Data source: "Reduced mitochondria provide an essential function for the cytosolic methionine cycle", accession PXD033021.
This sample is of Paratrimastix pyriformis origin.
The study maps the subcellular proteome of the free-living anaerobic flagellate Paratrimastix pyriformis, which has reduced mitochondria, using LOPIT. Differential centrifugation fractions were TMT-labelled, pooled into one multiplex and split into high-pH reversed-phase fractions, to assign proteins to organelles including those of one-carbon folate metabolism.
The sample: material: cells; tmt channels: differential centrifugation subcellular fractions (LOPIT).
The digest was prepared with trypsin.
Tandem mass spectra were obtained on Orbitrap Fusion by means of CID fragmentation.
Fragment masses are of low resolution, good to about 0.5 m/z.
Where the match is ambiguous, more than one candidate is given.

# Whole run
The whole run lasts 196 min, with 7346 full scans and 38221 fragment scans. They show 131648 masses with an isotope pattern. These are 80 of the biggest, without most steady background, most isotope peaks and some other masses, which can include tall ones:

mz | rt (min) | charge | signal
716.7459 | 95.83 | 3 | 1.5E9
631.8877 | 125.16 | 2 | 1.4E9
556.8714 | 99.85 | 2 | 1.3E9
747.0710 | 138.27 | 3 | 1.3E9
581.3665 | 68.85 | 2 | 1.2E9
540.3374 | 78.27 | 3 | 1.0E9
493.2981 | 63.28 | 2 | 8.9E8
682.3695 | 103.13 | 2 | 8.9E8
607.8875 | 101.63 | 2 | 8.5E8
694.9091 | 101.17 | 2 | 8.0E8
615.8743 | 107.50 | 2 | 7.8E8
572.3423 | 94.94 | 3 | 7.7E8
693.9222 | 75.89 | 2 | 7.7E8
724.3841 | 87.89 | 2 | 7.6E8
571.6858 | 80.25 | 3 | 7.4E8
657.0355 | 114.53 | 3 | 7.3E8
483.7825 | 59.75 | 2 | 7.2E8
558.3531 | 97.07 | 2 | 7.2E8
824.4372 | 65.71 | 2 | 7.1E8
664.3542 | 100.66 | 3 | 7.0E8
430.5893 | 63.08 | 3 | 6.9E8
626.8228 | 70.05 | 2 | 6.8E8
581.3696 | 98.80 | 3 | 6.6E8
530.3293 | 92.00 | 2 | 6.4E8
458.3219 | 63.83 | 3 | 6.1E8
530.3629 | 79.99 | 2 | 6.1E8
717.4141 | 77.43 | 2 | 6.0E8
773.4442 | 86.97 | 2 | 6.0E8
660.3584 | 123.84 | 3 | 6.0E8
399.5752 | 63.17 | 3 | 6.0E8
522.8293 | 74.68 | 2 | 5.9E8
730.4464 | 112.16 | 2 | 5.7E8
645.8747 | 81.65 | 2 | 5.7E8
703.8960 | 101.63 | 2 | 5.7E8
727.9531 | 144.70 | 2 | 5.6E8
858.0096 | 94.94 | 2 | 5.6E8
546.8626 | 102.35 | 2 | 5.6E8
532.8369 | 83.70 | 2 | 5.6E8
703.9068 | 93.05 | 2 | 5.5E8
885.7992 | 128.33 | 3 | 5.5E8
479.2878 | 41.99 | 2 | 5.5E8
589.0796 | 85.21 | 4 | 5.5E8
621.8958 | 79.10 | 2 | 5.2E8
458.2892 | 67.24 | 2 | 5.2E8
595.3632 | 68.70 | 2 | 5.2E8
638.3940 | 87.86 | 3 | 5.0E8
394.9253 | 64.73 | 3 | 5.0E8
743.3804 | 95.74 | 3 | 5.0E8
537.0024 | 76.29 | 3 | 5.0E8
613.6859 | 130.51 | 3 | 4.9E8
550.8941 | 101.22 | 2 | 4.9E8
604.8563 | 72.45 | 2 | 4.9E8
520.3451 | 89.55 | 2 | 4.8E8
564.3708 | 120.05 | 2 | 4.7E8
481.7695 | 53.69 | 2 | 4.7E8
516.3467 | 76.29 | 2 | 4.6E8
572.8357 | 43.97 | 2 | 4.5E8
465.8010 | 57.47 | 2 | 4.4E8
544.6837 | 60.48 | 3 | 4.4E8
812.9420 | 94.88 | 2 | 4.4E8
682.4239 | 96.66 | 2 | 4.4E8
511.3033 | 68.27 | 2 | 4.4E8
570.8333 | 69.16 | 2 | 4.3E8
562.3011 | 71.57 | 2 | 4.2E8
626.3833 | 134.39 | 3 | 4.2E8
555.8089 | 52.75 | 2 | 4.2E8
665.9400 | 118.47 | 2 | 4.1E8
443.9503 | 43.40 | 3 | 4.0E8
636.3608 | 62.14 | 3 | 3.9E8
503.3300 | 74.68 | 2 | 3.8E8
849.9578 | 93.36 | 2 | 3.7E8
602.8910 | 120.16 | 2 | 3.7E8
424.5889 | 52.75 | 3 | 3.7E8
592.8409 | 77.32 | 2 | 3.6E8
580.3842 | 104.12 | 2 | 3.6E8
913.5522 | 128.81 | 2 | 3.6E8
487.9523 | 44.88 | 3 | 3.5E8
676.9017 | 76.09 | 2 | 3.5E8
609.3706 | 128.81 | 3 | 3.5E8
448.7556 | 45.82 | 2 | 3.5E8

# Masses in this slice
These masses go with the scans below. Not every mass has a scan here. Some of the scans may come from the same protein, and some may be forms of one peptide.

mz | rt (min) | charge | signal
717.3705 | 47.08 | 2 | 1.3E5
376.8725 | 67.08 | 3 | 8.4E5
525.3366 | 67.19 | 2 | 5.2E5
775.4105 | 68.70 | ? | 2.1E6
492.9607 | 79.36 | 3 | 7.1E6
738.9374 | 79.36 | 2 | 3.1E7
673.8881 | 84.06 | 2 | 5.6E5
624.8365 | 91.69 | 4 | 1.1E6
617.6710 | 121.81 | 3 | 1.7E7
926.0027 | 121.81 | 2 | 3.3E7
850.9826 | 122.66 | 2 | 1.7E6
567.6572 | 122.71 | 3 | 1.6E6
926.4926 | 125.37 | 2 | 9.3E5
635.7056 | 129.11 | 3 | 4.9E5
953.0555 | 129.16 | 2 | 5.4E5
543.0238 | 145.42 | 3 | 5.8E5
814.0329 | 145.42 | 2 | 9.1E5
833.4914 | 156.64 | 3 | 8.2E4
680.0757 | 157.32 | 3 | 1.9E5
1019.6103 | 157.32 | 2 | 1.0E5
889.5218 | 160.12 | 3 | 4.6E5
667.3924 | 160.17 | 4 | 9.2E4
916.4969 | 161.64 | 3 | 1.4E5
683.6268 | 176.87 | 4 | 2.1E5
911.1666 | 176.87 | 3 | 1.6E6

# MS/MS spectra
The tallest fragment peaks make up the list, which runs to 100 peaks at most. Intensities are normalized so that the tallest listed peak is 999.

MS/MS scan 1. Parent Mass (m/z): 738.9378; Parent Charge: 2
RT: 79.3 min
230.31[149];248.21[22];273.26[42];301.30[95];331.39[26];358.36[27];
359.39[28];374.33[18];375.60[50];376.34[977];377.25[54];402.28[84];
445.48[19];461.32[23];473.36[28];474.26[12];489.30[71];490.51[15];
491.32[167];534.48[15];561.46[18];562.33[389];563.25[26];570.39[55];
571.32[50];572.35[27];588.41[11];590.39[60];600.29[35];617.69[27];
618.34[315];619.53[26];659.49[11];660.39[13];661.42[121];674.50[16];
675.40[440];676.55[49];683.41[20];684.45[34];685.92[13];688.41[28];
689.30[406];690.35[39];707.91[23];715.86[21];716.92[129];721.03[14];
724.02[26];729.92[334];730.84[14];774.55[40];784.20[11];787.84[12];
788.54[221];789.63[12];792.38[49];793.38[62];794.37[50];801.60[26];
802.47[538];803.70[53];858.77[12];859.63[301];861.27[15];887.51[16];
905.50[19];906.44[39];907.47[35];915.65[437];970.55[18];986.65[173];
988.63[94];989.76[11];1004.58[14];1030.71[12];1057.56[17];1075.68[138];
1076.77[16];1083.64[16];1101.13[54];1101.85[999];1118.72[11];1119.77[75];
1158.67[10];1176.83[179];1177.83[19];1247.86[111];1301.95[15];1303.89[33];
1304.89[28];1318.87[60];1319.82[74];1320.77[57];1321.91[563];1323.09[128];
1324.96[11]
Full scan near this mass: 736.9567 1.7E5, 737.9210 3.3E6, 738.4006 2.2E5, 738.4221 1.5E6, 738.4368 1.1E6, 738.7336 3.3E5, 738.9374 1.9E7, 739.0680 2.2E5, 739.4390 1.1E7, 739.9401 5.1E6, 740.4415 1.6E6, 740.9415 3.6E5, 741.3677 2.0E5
Explained peaks: y1+ 376.34 | y2+ 491.32 | y3+ 562.33 | y4+ 675.40 | y5+ 788.54 | y6+ 859.63 | y7+ 988.63 | y8+ 1075.68 | y9+ 1176.83 | b1+ 301.30 | b2+ 402.28 | b3+ 489.30 | b4+ 618.34 | b5+ 689.30 | b6+ 802.47 | b7+ 915.65 | b8+ 986.65 | y1-H2O+ 358.36 | y2-H2O+ 473.36 | b4-H2O+ 600.29 | a1+ 273.26 | a3+ 461.32 | a4+ 590.39 | a5+ 661.42 | a6+ 774.55 | precursor-H2O++ 729.92 | y1+ isotope 377.25 | y3+ isotope 563.25 | b4+ isotope 619.53 | y4+ isotope 676.55 | b5+ isotope 690.35 | y5+ isotope 789.63 | y7+ isotope 989.76 | y8+ isotope 1076.77 | y9+ isotope 1177.83
Peptide: [+229.1629]-ATSEAIIADK[+229.1629] - 99%

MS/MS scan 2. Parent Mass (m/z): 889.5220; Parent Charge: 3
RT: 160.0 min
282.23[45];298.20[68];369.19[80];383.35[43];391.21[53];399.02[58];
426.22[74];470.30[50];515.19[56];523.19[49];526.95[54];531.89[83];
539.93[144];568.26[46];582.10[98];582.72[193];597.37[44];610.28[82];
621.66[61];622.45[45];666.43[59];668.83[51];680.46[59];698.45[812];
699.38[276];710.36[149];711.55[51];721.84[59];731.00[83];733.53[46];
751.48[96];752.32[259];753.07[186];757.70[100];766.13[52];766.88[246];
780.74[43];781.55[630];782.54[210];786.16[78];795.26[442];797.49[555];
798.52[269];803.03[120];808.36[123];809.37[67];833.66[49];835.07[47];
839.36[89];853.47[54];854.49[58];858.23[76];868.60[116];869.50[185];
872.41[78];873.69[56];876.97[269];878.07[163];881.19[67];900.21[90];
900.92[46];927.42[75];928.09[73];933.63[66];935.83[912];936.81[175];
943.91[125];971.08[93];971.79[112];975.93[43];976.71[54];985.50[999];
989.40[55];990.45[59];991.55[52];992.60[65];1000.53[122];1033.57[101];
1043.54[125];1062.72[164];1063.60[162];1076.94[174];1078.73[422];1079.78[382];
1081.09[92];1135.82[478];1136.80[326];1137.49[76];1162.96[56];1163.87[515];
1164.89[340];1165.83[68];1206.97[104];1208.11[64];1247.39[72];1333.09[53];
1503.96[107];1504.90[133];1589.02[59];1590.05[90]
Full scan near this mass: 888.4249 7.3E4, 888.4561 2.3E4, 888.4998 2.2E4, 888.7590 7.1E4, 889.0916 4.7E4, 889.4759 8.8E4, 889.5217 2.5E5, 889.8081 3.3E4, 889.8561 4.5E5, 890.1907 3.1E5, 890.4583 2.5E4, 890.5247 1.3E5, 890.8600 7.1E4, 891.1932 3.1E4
Explained peaks: y6+ 698.45 | y7+ 797.49 | y8+ 868.60 | y10+ 1078.73 | y10++ 539.93 | y11+ 1135.82 | y15+ 1503.96 | y15++ 752.32 | y16++ 803.03 | y19++ 943.91 | b5+ 597.37 | b6+ 710.36 | b7+ 781.55 | b10+ 1062.72 | b10++ 531.89 | b11+ 1163.87 | b13++ 666.43 | b14++ 731.00 | b15++ 766.88 | b16+ 1589.02 | b16++ 795.26 | b18++ 900.21 | b19++ 935.83 | b20++ 985.50 | b21++ 1033.57 | y4-H2O+ 470.30 | y6-H2O+ 680.46 | b15-H2O++ 757.70 | y6+ isotope 699.38 | b6+ isotope 711.55 | b7+ isotope 782.54 | y7+ isotope 798.52 | y11+ isotope 1136.80 | b11+ isotope 1164.89
Peptide: [+229.1629]-PAGAALAPLATPAEAGPLAVPLELAR - 99%

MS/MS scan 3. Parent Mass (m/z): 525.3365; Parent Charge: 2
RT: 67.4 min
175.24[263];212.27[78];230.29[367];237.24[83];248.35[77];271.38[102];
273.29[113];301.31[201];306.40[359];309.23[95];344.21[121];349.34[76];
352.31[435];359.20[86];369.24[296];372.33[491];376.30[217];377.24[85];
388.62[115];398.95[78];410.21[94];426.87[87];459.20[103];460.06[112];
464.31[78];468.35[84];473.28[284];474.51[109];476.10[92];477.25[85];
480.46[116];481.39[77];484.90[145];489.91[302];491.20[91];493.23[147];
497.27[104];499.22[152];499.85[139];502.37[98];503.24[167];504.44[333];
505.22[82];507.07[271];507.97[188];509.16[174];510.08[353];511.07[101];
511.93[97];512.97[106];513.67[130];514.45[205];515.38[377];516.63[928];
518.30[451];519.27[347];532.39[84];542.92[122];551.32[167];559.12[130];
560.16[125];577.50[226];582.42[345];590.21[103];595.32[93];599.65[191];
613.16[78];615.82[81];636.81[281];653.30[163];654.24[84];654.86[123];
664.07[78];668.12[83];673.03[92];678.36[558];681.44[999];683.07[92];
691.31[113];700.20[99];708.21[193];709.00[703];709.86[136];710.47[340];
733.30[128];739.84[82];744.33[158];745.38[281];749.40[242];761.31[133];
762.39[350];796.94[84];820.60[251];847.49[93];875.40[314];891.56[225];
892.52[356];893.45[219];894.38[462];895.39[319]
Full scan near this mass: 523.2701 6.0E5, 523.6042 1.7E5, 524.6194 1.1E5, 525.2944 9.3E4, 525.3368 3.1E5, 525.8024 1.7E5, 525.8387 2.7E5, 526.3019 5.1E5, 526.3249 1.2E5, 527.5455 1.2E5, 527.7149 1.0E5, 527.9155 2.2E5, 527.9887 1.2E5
Explained peaks: y1+ 175.24 | y3+ 369.24 | y4+ 468.35 | y6+ 678.36 | y7+ 749.40 | b1+ 301.31 | b2+ 372.33 | b4+ 582.42 | b5+ 681.44 | b7+ 875.40 | a1+ 273.29 | a2+ 344.21 | precursor-H2O++ 516.63
Peptide: [+229.1629]-AAPLVPPR - 35%

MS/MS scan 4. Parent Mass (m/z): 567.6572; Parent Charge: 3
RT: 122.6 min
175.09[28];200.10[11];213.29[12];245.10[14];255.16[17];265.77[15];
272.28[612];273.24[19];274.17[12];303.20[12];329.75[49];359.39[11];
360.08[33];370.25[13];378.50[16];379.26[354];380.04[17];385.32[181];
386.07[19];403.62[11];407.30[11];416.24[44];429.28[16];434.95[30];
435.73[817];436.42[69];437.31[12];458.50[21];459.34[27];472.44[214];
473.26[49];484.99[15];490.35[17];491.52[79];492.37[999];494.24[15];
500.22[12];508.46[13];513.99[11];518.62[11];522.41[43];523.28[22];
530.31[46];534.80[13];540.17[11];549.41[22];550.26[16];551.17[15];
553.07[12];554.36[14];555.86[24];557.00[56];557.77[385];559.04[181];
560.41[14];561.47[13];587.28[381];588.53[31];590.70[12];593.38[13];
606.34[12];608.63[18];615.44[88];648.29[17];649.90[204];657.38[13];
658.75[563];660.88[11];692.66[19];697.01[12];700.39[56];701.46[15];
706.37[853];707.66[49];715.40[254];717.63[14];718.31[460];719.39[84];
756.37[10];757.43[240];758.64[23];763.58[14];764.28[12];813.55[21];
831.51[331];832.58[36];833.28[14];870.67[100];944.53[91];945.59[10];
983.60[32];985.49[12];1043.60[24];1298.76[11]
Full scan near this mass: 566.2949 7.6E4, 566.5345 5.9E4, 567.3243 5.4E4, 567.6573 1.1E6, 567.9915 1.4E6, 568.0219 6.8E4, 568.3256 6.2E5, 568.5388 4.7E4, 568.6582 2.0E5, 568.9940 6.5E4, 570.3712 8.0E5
Explained peaks: y1+ 175.09 | y2+ 272.28 | y3+ 385.32 | y4+ 472.44 | y5+ 587.28 | y6+ 718.31 | y7+ 831.51 | y7++ 416.24 | y8+ 944.53 | y9+ 1043.60 | y9++ 522.41 | b3+ 459.34 | b4+ 530.31 | b6+ 757.43 | b6++ 379.26 | b7+ 870.67 | b7++ 435.73 | b8+ 983.60 | b8++ 492.37 | b9++ 557.77 | b10++ 615.44 | b11++ 658.75 | b12++ 715.40 | y6-H2O+ 700.39 | y7-H2O+ 813.55 | b11-H2O++ 649.90 | b12-H2O++ 706.37 | y4+ isotope 473.26 | y6-H2O+ isotope 701.46 | y6+ isotope 719.39 | y7+ isotope 832.58 | y8+ isotope 945.59
Peptide: [+229.1629]-SAAAQVILMDSLPR - 99%

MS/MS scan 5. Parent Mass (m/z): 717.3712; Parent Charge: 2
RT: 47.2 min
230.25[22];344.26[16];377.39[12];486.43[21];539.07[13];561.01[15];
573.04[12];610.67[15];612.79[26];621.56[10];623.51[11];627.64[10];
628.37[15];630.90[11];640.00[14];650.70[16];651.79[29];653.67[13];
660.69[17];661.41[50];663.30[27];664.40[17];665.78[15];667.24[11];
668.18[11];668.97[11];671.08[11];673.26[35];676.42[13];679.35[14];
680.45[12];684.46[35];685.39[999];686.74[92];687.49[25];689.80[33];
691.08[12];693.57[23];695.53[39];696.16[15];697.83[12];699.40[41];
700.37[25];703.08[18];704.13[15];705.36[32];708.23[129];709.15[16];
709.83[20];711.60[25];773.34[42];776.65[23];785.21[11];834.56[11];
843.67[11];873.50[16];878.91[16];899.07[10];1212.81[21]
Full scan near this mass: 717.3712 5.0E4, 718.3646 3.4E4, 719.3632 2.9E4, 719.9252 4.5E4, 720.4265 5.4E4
Explained peaks: y4+ 773.34 | b4+ 661.41 | precursor-H2O++ 708.23
Peptide: [+229.1629]-STQDYM[+15.9949]SK[+229.1629] - 90%

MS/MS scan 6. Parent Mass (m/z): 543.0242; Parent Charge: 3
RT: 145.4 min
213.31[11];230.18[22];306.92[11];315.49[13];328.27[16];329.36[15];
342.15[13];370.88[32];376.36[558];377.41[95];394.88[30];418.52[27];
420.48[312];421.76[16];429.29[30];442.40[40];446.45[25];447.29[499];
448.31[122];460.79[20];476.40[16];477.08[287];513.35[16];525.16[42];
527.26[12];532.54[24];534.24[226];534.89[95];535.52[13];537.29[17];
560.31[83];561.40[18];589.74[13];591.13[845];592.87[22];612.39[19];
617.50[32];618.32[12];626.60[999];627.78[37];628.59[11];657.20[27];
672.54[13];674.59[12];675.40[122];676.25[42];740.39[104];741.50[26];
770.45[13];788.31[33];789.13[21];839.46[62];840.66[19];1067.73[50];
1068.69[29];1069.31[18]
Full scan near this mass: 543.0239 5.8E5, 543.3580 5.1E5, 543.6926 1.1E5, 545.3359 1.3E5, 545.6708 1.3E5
Explained peaks: y1+ 376.36 | y2+ 447.29 | y3+ 560.31 | y4+ 675.40 | y5+ 788.31 | y5++ 394.88 | b2+ 442.40 | b5+ 740.39 | b5++ 370.88 | b6+ 839.46 | b6++ 420.48 | b7++ 477.08 | b8+ 1067.73 | b8++ 534.24 | b9++ 591.13 | b10++ 626.60 | y2-H2O+ 429.29 | b10-H2O++ 617.50 | y1+ isotope 377.41 | y2+ isotope 448.31 | y3+ isotope 561.40 | y4+ isotope 676.25 | b5+ isotope 741.50 | y5+ isotope 789.13 | b8+ isotope 1068.69
Peptide: [+229.1629]-VLVAQVLDLAK[+229.1629] - 99%

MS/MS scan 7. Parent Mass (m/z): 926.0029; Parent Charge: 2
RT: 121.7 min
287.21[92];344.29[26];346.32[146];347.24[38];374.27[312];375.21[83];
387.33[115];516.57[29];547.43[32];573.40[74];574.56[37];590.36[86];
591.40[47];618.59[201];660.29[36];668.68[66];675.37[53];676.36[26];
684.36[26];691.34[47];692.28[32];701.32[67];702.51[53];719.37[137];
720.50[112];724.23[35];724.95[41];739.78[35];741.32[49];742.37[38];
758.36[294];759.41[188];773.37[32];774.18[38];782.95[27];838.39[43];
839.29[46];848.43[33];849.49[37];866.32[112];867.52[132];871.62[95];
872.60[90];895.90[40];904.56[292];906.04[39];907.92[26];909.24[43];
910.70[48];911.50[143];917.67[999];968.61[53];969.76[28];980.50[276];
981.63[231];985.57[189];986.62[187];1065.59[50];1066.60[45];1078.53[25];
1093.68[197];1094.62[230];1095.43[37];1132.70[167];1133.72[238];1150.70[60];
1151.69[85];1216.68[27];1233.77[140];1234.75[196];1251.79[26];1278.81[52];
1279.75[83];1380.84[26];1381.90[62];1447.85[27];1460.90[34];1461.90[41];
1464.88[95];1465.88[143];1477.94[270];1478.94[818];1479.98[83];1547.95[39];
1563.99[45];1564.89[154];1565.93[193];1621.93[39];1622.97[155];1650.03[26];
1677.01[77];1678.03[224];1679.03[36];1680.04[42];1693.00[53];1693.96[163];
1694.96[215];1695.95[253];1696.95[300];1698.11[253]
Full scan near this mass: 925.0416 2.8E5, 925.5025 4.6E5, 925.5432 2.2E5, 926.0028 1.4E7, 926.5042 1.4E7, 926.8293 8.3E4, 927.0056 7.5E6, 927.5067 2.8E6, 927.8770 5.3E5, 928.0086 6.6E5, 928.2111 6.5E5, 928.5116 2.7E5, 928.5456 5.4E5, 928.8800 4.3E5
Explained peaks: y3+ 387.33 | y5+ 573.40 | y7+ 758.36 | y8+ 871.62 | y9+ 985.57 | y10+ 1132.70 | y11+ 1233.77 | y12+ 1380.84 | y13+ 1477.94 | y14+ 1564.89 | y14++ 782.95 | b1+ 287.21 | b2+ 374.27 | b4+ 618.59 | b5+ 719.37 | b7+ 980.50 | b8+ 1093.68 | b9+ 1150.70 | b10+ 1278.81 | b12+ 1464.88 | b13+ 1563.99 | b14+ 1677.01 | y6-NH3+ 684.36 | y9-NH3+ 968.61 | y11-NH3+ 1216.68 | y13-NH3+ 1460.90 | b6-H2O+ 848.43 | b9-NH3+ 1133.72 | b12-NH3+ 1447.85 | a2+ 346.32 | a4+ 590.36 | b2+ isotope 375.21 | y5+ isotope 574.56 | y7+ isotope 759.41 | y9-NH3+ isotope 969.76
Peptide: [+229.1629]-GSPFTFNIGQGEVIR - 99%

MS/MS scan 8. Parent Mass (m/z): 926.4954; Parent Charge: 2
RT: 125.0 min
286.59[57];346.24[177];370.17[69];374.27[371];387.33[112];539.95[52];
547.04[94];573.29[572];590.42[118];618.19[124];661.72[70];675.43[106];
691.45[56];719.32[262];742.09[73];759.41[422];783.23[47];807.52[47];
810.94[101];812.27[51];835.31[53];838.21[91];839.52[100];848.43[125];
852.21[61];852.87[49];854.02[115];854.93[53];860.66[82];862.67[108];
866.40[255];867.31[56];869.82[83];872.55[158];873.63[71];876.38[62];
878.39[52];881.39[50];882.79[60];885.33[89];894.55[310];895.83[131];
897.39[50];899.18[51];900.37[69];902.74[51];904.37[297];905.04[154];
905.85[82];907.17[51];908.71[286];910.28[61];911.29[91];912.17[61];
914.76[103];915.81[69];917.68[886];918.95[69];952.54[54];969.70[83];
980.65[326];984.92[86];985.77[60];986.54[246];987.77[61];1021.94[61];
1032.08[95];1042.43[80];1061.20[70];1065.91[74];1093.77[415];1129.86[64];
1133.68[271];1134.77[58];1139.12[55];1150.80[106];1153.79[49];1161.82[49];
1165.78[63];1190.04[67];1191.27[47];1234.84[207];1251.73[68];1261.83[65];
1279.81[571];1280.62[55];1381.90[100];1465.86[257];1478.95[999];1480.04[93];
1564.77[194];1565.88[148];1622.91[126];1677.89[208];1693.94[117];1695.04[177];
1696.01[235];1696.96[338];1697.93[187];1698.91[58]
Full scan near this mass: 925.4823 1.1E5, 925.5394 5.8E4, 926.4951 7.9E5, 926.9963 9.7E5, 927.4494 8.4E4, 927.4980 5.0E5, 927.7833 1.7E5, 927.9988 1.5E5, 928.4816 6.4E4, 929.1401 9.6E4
Compared with scan 7, this peptide measures about 0.99 Da heavier. Shared peaks include scan 7's b2+, b5+, b7+, b8+, b9+, y3+ and y5+.
Explained peaks: y3+ 387.33 | y5+ 573.29 | y7+ 759.41 | y8+ 872.55 | y9+ 986.54 | y10+ 1133.68 | y11+ 1234.84 | y12+ 1381.90 | y13+ 1478.95 | b2+ 374.27 | b5+ 719.32 | b6+ 866.40 | b7+ 980.65 | b8+ 1093.77 | b9+ 1150.80 | b10+ 1279.81 | b12+ 1465.86 | b13+ 1564.77 | b14+ 1677.89 | b6-H2O+ 848.43 | b10-H2O+ 1261.83 | a2+ 346.24 | a4+ 590.42 | a7+ 952.54 | a10+ 1251.73 | b4+ or y11++ 618.19 | precursor-H2O++ 917.68 | b6+ isotope 867.31 | y8+ isotope 873.63 | y10+ isotope 1134.77 | b10+ isotope 1280.62 | y13+ isotope 1480.04
Peptide: [+229.1629]-GSPFTFNIGQ[+0.9840]GEVIR - 99%

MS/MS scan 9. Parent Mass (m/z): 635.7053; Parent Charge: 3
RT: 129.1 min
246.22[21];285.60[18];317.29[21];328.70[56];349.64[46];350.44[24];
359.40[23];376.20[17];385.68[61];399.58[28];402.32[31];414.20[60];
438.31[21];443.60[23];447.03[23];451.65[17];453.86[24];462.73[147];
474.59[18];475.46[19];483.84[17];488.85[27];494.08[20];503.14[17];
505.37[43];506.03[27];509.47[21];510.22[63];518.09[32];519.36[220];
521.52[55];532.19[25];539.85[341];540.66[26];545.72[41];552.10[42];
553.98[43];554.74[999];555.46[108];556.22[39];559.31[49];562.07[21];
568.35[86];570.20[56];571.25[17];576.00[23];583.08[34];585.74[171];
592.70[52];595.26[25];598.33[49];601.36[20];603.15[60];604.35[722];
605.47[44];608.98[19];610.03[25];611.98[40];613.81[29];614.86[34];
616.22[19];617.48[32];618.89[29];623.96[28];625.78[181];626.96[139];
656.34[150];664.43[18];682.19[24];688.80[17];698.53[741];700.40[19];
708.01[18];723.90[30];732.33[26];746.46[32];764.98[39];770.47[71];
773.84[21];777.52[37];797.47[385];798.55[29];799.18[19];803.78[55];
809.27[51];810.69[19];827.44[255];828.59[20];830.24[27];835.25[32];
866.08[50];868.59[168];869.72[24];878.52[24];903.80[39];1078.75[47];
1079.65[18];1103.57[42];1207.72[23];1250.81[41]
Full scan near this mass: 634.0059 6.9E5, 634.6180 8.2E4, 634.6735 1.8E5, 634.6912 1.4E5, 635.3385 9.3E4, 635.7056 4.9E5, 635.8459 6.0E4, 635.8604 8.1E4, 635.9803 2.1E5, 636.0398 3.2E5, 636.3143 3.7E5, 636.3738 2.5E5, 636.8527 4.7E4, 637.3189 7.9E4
Against scan 2, the neutral mass is about 761.45 Da lighter. Shared peaks include that scan's y6+, y7+, y8+, y10+ and y10++. Shifted by that mass, divided by the ion's charge: scan 2's b11+ to 402.32 (b2+ here), b16+ to 827.44 (b7+ here), b18++ to 519.36 (b9++ here), b19++ to 554.74 (b10++ here).
Explained peaks: y2+ 246.22 | y5+ 601.36 | y6+ 698.53 | y7+ 797.47 | y8+ 868.59 | y10+ 1078.75 | y10++ 539.85 | y11++ 568.35 | b2+ 402.32 | b6+ 770.47 | b7+ 827.44 | b8++ 462.73 | b9++ 519.36 | b10++ 554.74 | b11+ 1207.72 | b11++ or y12++ 604.35 | y7+ isotope 798.55 | b7+ isotope 828.59 | y8+ isotope 869.72 | y10+ isotope 1079.65
Peptide: [+229.1629]-ATPAEAGPLAVPLELAR - 99%

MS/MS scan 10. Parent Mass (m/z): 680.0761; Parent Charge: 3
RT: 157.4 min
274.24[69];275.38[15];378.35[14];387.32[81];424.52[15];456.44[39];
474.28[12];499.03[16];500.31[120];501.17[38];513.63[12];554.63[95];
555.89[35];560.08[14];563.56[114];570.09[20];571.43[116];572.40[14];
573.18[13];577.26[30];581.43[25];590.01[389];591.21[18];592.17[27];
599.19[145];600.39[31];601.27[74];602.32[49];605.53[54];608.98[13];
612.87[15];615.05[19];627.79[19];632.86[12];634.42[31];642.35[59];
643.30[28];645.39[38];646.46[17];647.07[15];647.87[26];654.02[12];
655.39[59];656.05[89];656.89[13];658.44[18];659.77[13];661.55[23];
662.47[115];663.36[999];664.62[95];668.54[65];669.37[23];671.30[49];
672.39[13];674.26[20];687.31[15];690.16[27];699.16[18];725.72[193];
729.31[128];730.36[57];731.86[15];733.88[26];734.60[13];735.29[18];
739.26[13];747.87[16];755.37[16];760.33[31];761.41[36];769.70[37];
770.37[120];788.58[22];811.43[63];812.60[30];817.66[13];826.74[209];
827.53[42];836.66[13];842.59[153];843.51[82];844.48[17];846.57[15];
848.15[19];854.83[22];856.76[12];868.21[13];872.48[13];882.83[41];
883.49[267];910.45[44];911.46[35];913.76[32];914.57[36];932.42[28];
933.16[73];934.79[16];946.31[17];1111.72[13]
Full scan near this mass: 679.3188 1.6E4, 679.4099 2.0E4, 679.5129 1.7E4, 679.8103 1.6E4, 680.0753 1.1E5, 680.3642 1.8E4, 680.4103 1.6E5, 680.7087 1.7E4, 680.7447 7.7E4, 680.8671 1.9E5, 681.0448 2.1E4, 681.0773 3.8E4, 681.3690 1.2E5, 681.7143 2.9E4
Explained peaks: y2+ 274.24 | y3+ 387.32 | y4+ 500.31 | y5+ 571.43 | y6+ 642.35 | y7+ 729.31 | y8+ 842.59 | b3+ 601.27 | b5+ 811.43 | b6+ 910.45 | b8++ 563.56 | b9++ 599.19 | b10++ 655.39 | b13++ 770.37 | b14++ 826.74 | b15++ 883.49 | b9-H2O++ 590.01 | y4+ isotope 501.17 | y5+ isotope 572.40 | y6+ isotope 643.30 | y7+ isotope 730.36 | b5+ isotope 812.60 | y8+ isotope 843.51
Peptide: [+229.1629]-EEIPIVNTALSAAILVR - 99%

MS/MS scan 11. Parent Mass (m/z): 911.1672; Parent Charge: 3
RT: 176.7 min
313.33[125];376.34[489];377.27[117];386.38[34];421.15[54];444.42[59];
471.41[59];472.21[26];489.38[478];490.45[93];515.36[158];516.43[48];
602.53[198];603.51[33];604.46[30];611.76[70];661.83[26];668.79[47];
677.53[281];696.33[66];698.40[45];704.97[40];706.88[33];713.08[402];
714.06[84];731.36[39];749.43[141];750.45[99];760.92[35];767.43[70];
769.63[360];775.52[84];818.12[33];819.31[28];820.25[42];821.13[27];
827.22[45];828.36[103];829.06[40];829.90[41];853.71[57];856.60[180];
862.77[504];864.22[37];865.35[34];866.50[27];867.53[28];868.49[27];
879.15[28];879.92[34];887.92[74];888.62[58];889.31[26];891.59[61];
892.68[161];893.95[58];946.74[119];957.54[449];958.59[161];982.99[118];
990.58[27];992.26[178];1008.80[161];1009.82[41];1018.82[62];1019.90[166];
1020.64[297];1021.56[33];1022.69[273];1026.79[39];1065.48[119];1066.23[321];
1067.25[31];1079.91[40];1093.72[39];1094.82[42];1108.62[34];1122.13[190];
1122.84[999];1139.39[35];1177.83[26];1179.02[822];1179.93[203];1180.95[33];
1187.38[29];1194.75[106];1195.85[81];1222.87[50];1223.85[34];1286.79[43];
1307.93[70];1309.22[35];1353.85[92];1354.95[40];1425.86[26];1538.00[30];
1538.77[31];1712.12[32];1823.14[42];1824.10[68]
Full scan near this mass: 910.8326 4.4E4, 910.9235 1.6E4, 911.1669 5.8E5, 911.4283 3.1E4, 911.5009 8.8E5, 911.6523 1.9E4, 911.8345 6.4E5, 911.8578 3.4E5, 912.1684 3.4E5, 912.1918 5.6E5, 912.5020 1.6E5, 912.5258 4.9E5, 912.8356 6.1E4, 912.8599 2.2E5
Explained peaks: y1+ 376.34 | y2+ 489.38 | y3+ 602.53 | y4+ 749.43 | y8+ 1194.75 | y9+ 1307.93 | y14++ 887.92 | b2+ 444.42 | b3+ 515.36 | b6+ 828.36 | b7+ 957.54 | b11+ 1353.85 | b11++ 677.53 | b12++ 713.08 | b13++ 769.63 | b15++ 862.77 | b17++ 992.26 | b18++ 1065.48 | b19++ 1122.13 | b20++ 1179.02 | y2-H2O+ 471.41 | y5-H2O+ 891.59 | y6-H2O+ 990.58 | b17-H2O++ 982.99 | y6+ or y16-NH3++ 1008.80 | y1+ isotope 377.27 | y2+ isotope 490.45 | b3+ isotope 516.43 | y3+ isotope 603.51 | b7+ isotope 958.59 | y8+ isotope 1195.85 | b11+ isotope 1354.95
Peptide: [+229.1629]-ITAPSEEPPAMAIDAVC[+57.0215]FLLK[+229.1629] - 99%

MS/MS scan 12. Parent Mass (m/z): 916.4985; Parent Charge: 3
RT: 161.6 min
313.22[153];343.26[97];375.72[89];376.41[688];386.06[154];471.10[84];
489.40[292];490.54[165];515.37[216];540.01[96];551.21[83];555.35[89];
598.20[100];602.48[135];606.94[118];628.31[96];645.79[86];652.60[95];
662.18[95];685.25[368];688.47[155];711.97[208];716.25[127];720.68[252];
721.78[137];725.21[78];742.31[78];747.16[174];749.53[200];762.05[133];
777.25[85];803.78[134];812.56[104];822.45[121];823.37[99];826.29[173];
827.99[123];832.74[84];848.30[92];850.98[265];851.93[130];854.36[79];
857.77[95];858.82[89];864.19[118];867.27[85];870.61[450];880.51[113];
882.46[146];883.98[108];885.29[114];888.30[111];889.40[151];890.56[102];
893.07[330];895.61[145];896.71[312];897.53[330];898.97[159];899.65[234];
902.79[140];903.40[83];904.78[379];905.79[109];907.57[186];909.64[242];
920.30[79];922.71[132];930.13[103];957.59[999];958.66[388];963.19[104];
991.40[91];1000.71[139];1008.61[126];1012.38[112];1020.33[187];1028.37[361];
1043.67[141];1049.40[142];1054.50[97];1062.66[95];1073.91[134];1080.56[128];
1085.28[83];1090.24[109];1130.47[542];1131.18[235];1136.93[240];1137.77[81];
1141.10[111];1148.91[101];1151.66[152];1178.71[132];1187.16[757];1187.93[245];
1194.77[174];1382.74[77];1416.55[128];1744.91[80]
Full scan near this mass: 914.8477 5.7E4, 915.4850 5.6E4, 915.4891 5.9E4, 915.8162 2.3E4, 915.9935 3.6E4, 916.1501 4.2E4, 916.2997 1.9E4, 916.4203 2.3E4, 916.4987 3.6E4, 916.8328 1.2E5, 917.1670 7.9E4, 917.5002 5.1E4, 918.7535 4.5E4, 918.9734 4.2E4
Against scan 11, the neutral mass is about 15.99 Da heavier. Shared peaks include scan 11's b3+, b7+, y1+, y2+, y3+, y4+ and y8+. Shifted by that mass, divided by the ion's charge: scan 11's b11++ to 685.25, b15++ to 870.61, b18++ to 1073.91, b19++ to 1130.47.
Explained peaks: y1+ 376.41 | y2+ 489.40 | y3+ 602.48 | y4+ 749.53 | y5+ 909.64 | y6+ 1008.61 | y8+ 1194.77 | b1+ 343.26 | b3+ 515.37 | b7+ 957.59 | b9+ 1151.66 | b11++ 685.25 | b15++ 870.61 | b16++ 920.30 | b18++ 1073.91 | b19++ 1130.47 | y7-NH3+ 1062.66 | b12-H2O++ 711.97 | b7+ isotope 958.66
Peptide: [+229.1629]-ITAPSEEPPAM[+15.9949]AIDAVC[+57.0215]FLLK[+229.1629] - 99%

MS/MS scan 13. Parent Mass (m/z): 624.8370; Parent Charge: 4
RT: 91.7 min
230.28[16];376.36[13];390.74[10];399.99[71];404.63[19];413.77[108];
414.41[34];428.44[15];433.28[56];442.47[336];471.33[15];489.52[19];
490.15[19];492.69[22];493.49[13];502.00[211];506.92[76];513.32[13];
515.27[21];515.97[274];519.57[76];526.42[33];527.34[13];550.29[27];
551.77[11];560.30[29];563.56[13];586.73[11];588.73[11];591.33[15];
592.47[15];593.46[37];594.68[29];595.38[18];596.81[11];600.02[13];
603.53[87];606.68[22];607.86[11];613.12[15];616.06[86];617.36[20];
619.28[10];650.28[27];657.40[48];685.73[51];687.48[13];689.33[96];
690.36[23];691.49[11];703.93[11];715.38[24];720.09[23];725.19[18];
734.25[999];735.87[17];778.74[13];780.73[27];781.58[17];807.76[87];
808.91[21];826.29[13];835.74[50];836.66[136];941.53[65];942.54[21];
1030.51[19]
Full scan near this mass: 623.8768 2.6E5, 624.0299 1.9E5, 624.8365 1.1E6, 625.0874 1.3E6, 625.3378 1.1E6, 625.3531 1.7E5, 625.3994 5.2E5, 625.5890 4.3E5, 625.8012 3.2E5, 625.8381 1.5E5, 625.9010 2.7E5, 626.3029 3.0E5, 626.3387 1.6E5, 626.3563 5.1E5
Explained peaks: y5+ 616.06 | y6+ 715.38 | y8+ 941.53 | y10++ 685.73 | y11++ 734.25 | y12++ 807.76 | y14+++ 603.53 | b4+ 689.33 | b5++ 413.77 | b6++ 442.47 | b7++ 515.97 | b4+ isotope 690.36 | y8+ isotope 942.54
Peptide: [+229.1629]-LC[+57.0215]ADHGFPAK[+229.1629]PEVPLC[+57.0215]AR - 99%

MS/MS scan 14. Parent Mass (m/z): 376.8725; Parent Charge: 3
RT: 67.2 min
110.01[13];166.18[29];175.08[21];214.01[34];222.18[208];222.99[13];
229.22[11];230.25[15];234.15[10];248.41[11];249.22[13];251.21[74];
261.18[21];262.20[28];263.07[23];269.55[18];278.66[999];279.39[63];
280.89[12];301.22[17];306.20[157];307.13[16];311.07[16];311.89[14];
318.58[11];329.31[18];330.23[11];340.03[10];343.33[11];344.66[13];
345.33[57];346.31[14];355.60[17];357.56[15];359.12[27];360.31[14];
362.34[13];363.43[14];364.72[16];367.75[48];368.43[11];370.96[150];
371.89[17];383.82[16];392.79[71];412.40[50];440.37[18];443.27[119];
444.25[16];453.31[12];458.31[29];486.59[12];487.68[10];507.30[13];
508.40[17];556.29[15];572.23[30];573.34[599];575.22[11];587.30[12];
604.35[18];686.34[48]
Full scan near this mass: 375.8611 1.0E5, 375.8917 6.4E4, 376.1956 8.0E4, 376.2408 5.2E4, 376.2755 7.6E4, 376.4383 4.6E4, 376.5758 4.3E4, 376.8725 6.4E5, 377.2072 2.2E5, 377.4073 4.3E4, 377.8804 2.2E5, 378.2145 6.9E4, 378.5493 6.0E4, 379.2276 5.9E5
Explained peaks: y1+ 175.08 | y2+ 306.20 | y3+ 443.27 | y3++ 222.18 | y4++ 278.66 | y6++ 392.79 | b1+ 345.33 | b2+ 458.31 | b3+ 573.34 | b4+ 686.34 | b5++ 412.40 | precursor-H2O+++ 370.96 | y3+ isotope 444.25
Peptide: [+229.1629]-DLDLHMR - 99%

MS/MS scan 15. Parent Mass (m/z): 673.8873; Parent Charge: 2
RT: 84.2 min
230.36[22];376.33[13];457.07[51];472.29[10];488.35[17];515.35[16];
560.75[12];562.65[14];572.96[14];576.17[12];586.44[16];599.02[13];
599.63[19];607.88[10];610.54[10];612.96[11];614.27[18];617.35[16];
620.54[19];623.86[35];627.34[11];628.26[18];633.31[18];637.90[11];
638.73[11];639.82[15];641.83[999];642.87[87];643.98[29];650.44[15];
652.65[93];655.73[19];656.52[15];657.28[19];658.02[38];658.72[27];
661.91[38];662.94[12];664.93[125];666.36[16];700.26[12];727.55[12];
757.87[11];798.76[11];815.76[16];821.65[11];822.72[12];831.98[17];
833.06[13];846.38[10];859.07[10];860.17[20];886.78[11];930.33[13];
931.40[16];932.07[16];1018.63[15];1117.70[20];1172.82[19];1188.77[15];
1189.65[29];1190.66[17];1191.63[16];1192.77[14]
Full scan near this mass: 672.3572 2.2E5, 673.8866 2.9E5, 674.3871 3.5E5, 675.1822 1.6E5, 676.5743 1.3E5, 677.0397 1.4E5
Explained peaks: precursor-H2O++ 664.93
Peptide: [+229.1629]-VGEVM[+15.9949]VALQR - 90%

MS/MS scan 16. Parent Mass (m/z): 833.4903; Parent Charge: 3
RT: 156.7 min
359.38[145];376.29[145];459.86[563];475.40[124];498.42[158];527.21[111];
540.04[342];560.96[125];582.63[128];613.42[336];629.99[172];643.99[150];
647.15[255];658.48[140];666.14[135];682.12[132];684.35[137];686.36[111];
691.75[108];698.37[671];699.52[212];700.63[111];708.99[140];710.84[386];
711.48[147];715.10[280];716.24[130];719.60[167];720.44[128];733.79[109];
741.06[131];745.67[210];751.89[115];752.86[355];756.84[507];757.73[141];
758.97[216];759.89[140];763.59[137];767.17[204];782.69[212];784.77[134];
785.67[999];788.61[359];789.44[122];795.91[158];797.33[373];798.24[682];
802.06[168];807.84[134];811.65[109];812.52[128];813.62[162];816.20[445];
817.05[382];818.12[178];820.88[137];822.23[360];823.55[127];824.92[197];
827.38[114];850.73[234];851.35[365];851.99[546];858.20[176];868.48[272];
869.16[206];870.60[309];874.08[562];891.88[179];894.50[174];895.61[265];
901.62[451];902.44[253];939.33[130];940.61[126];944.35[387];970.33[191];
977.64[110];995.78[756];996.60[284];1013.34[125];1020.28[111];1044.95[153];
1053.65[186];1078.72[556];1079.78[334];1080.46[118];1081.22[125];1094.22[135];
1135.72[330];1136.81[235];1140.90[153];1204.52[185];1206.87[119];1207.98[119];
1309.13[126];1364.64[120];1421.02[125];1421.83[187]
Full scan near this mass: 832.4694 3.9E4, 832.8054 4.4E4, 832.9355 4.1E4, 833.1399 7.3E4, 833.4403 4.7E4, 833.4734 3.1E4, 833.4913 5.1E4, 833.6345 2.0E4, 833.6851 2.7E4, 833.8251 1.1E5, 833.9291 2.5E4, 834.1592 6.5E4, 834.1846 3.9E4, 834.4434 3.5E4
Relative to scan 2, this peptide measures about 168.10 Da lighter. The peaks in common include that scan's y6+, y7+, y8+, y10+, y10++ and y11+. Shifted by that mass, divided by the ion's charge: that scan's b7+ to 613.42 (b5+ here), b10+ to 894.50 (b8+ here), b11+ to 995.78 (b9+ here), b14++ to 647.15 (b12++ here), b16++ to 710.84 (b14++ here).
Explained peaks: y3+ 359.38 | y6+ 698.37 | y7+ 797.33 | y8+ 868.48 | y10+ 1078.72 | y10++ 540.04 | y11+ 1135.72 | y12+ 1206.87 | y15++ 752.86 | b5+ 613.42 | b7+ 823.55 | b8+ 894.50 | b9+ 995.78 | b12++ 647.15 | b14++ 710.84 | b16++ 816.20 | b17++ 851.99 | b9-H2O+ 977.64 | y6+ isotope 699.52 | b9+ isotope 996.60 | y10+ isotope 1079.78 | y11+ isotope 1136.81
Peptide: [+229.1629]-GAALAPLATPAEAGPLAVPLELAR - 99%

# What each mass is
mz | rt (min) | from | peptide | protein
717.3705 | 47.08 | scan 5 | [+229.1629]-STQDYM[+15.9949]SK[+229.1629] | Nucleoprotein TPR (A0ABQ8U850)
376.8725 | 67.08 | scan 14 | [+229.1629]-DLDLHMR | Peptidase M16C associated domain-containing protein (A0ABQ8UEQ7)
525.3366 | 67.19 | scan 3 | [+229.1629]-AAPLVPPR (only a guess) | Protein kinase domain-containing protein (A0ABQ8UPN3), if the peptide is right
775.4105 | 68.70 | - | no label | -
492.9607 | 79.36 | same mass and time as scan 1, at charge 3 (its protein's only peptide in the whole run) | [+229.1629]-ATSEAIIADK[+229.1629] | Proteasome subunit beta type-7 (A0ABQ8V282) (rests on one peptide)
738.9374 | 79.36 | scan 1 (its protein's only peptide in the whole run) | [+229.1629]-ATSEAIIADK[+229.1629] | Proteasome subunit beta type-7 (A0ABQ8V282) (rests on one peptide)
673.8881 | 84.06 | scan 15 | [+229.1629]-VGEVM[+15.9949]VALQR | EF-hand domain-containing protein (A0ABQ8U2Y1)
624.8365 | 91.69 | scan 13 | [+229.1629]-LC[+57.0215]ADHGFPAK[+229.1629]PEVPLC[+57.0215]AR | Peptidase M16C associated domain-containing protein (A0ABQ8UEQ7)
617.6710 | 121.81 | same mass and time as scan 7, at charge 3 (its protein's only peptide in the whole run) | [+229.1629]-GSPFTFNIGQGEVIR | peptidylprolyl isomerase (A0ABQ8UB83) (rests on one peptide)
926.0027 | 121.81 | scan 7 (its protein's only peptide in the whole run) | [+229.1629]-GSPFTFNIGQGEVIR | peptidylprolyl isomerase (A0ABQ8UB83) (rests on one peptide)
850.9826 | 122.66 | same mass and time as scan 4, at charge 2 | [+229.1629]-SAAAQVILMDSLPR | EF-hand domain-containing protein (A0ABQ8U2Y1)
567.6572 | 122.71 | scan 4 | [+229.1629]-SAAAQVILMDSLPR | EF-hand domain-containing protein (A0ABQ8U2Y1)
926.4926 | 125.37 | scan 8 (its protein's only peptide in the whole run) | [+229.1629]-GSPFTFNIGQ[+0.9840]GEVIR | peptidylprolyl isomerase (A0ABQ8UB83) (rests on one peptide)
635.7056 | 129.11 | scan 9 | [+229.1629]-ATPAEAGPLAVPLELAR | Nitroreductase family protein (A0ABQ8UZ55)
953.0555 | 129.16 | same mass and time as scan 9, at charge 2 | [+229.1629]-ATPAEAGPLAVPLELAR | Nitroreductase family protein (A0ABQ8UZ55)
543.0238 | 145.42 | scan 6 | [+229.1629]-VLVAQVLDLAK[+229.1629] | Protein kinase domain-containing protein (A0ABQ8UPN3)
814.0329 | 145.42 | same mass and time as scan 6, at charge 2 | [+229.1629]-VLVAQVLDLAK[+229.1629] | Protein kinase domain-containing protein (A0ABQ8UPN3)
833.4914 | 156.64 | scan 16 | [+229.1629]-GAALAPLATPAEAGPLAVPLELAR | Nitroreductase family protein (A0ABQ8UZ55)
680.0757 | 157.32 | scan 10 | [+229.1629]-EEIPIVNTALSAAILVR | EF-hand domain-containing protein (A0ABQ8U2Y1)
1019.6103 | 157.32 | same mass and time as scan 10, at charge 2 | [+229.1629]-EEIPIVNTALSAAILVR | EF-hand domain-containing protein (A0ABQ8U2Y1)
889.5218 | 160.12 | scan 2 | [+229.1629]-PAGAALAPLATPAEAGPLAVPLELAR | Nitroreductase family protein (A0ABQ8UZ55)
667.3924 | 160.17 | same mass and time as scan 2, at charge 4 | [+229.1629]-PAGAALAPLATPAEAGPLAVPLELAR | Nitroreductase family protein (A0ABQ8UZ55)
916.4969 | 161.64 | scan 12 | [+229.1629]-ITAPSEEPPAM[+15.9949]AIDAVC[+57.0215]FLLK[+229.1629] | EF-hand domain-containing protein (A0ABQ8U2Y1)
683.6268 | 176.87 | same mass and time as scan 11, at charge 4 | [+229.1629]-ITAPSEEPPAMAIDAVC[+57.0215]FLLK[+229.1629] | EF-hand domain-containing protein (A0ABQ8U2Y1)
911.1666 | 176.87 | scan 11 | [+229.1629]-ITAPSEEPPAMAIDAVC[+57.0215]FLLK[+229.1629] | EF-hand domain-containing protein (A0ABQ8U2Y1)

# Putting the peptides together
- Scans 2, 9 and 16: 3 peptides of Nitroreductase family protein (PAPYR_36, A0ABQ8UZ55). These scans cover residues 251-276 of its 358 residues.
- Scans 4, 10, 11, 12 and 15: 4 peptides of EF-hand domain-containing protein (PAPYR_11849, A0ABQ8U2Y1). These scans cover residues 139-155, 204-224, 240-249 and 374-387 of its 446 residues.
- Scans 13 and 14: 2 peptides of Peptidase M16C associated domain-containing protein (PAPYR_8697, A0ABQ8UEQ7). These scans cover residues 281-298 and 1354-1360 of its 1475 residues.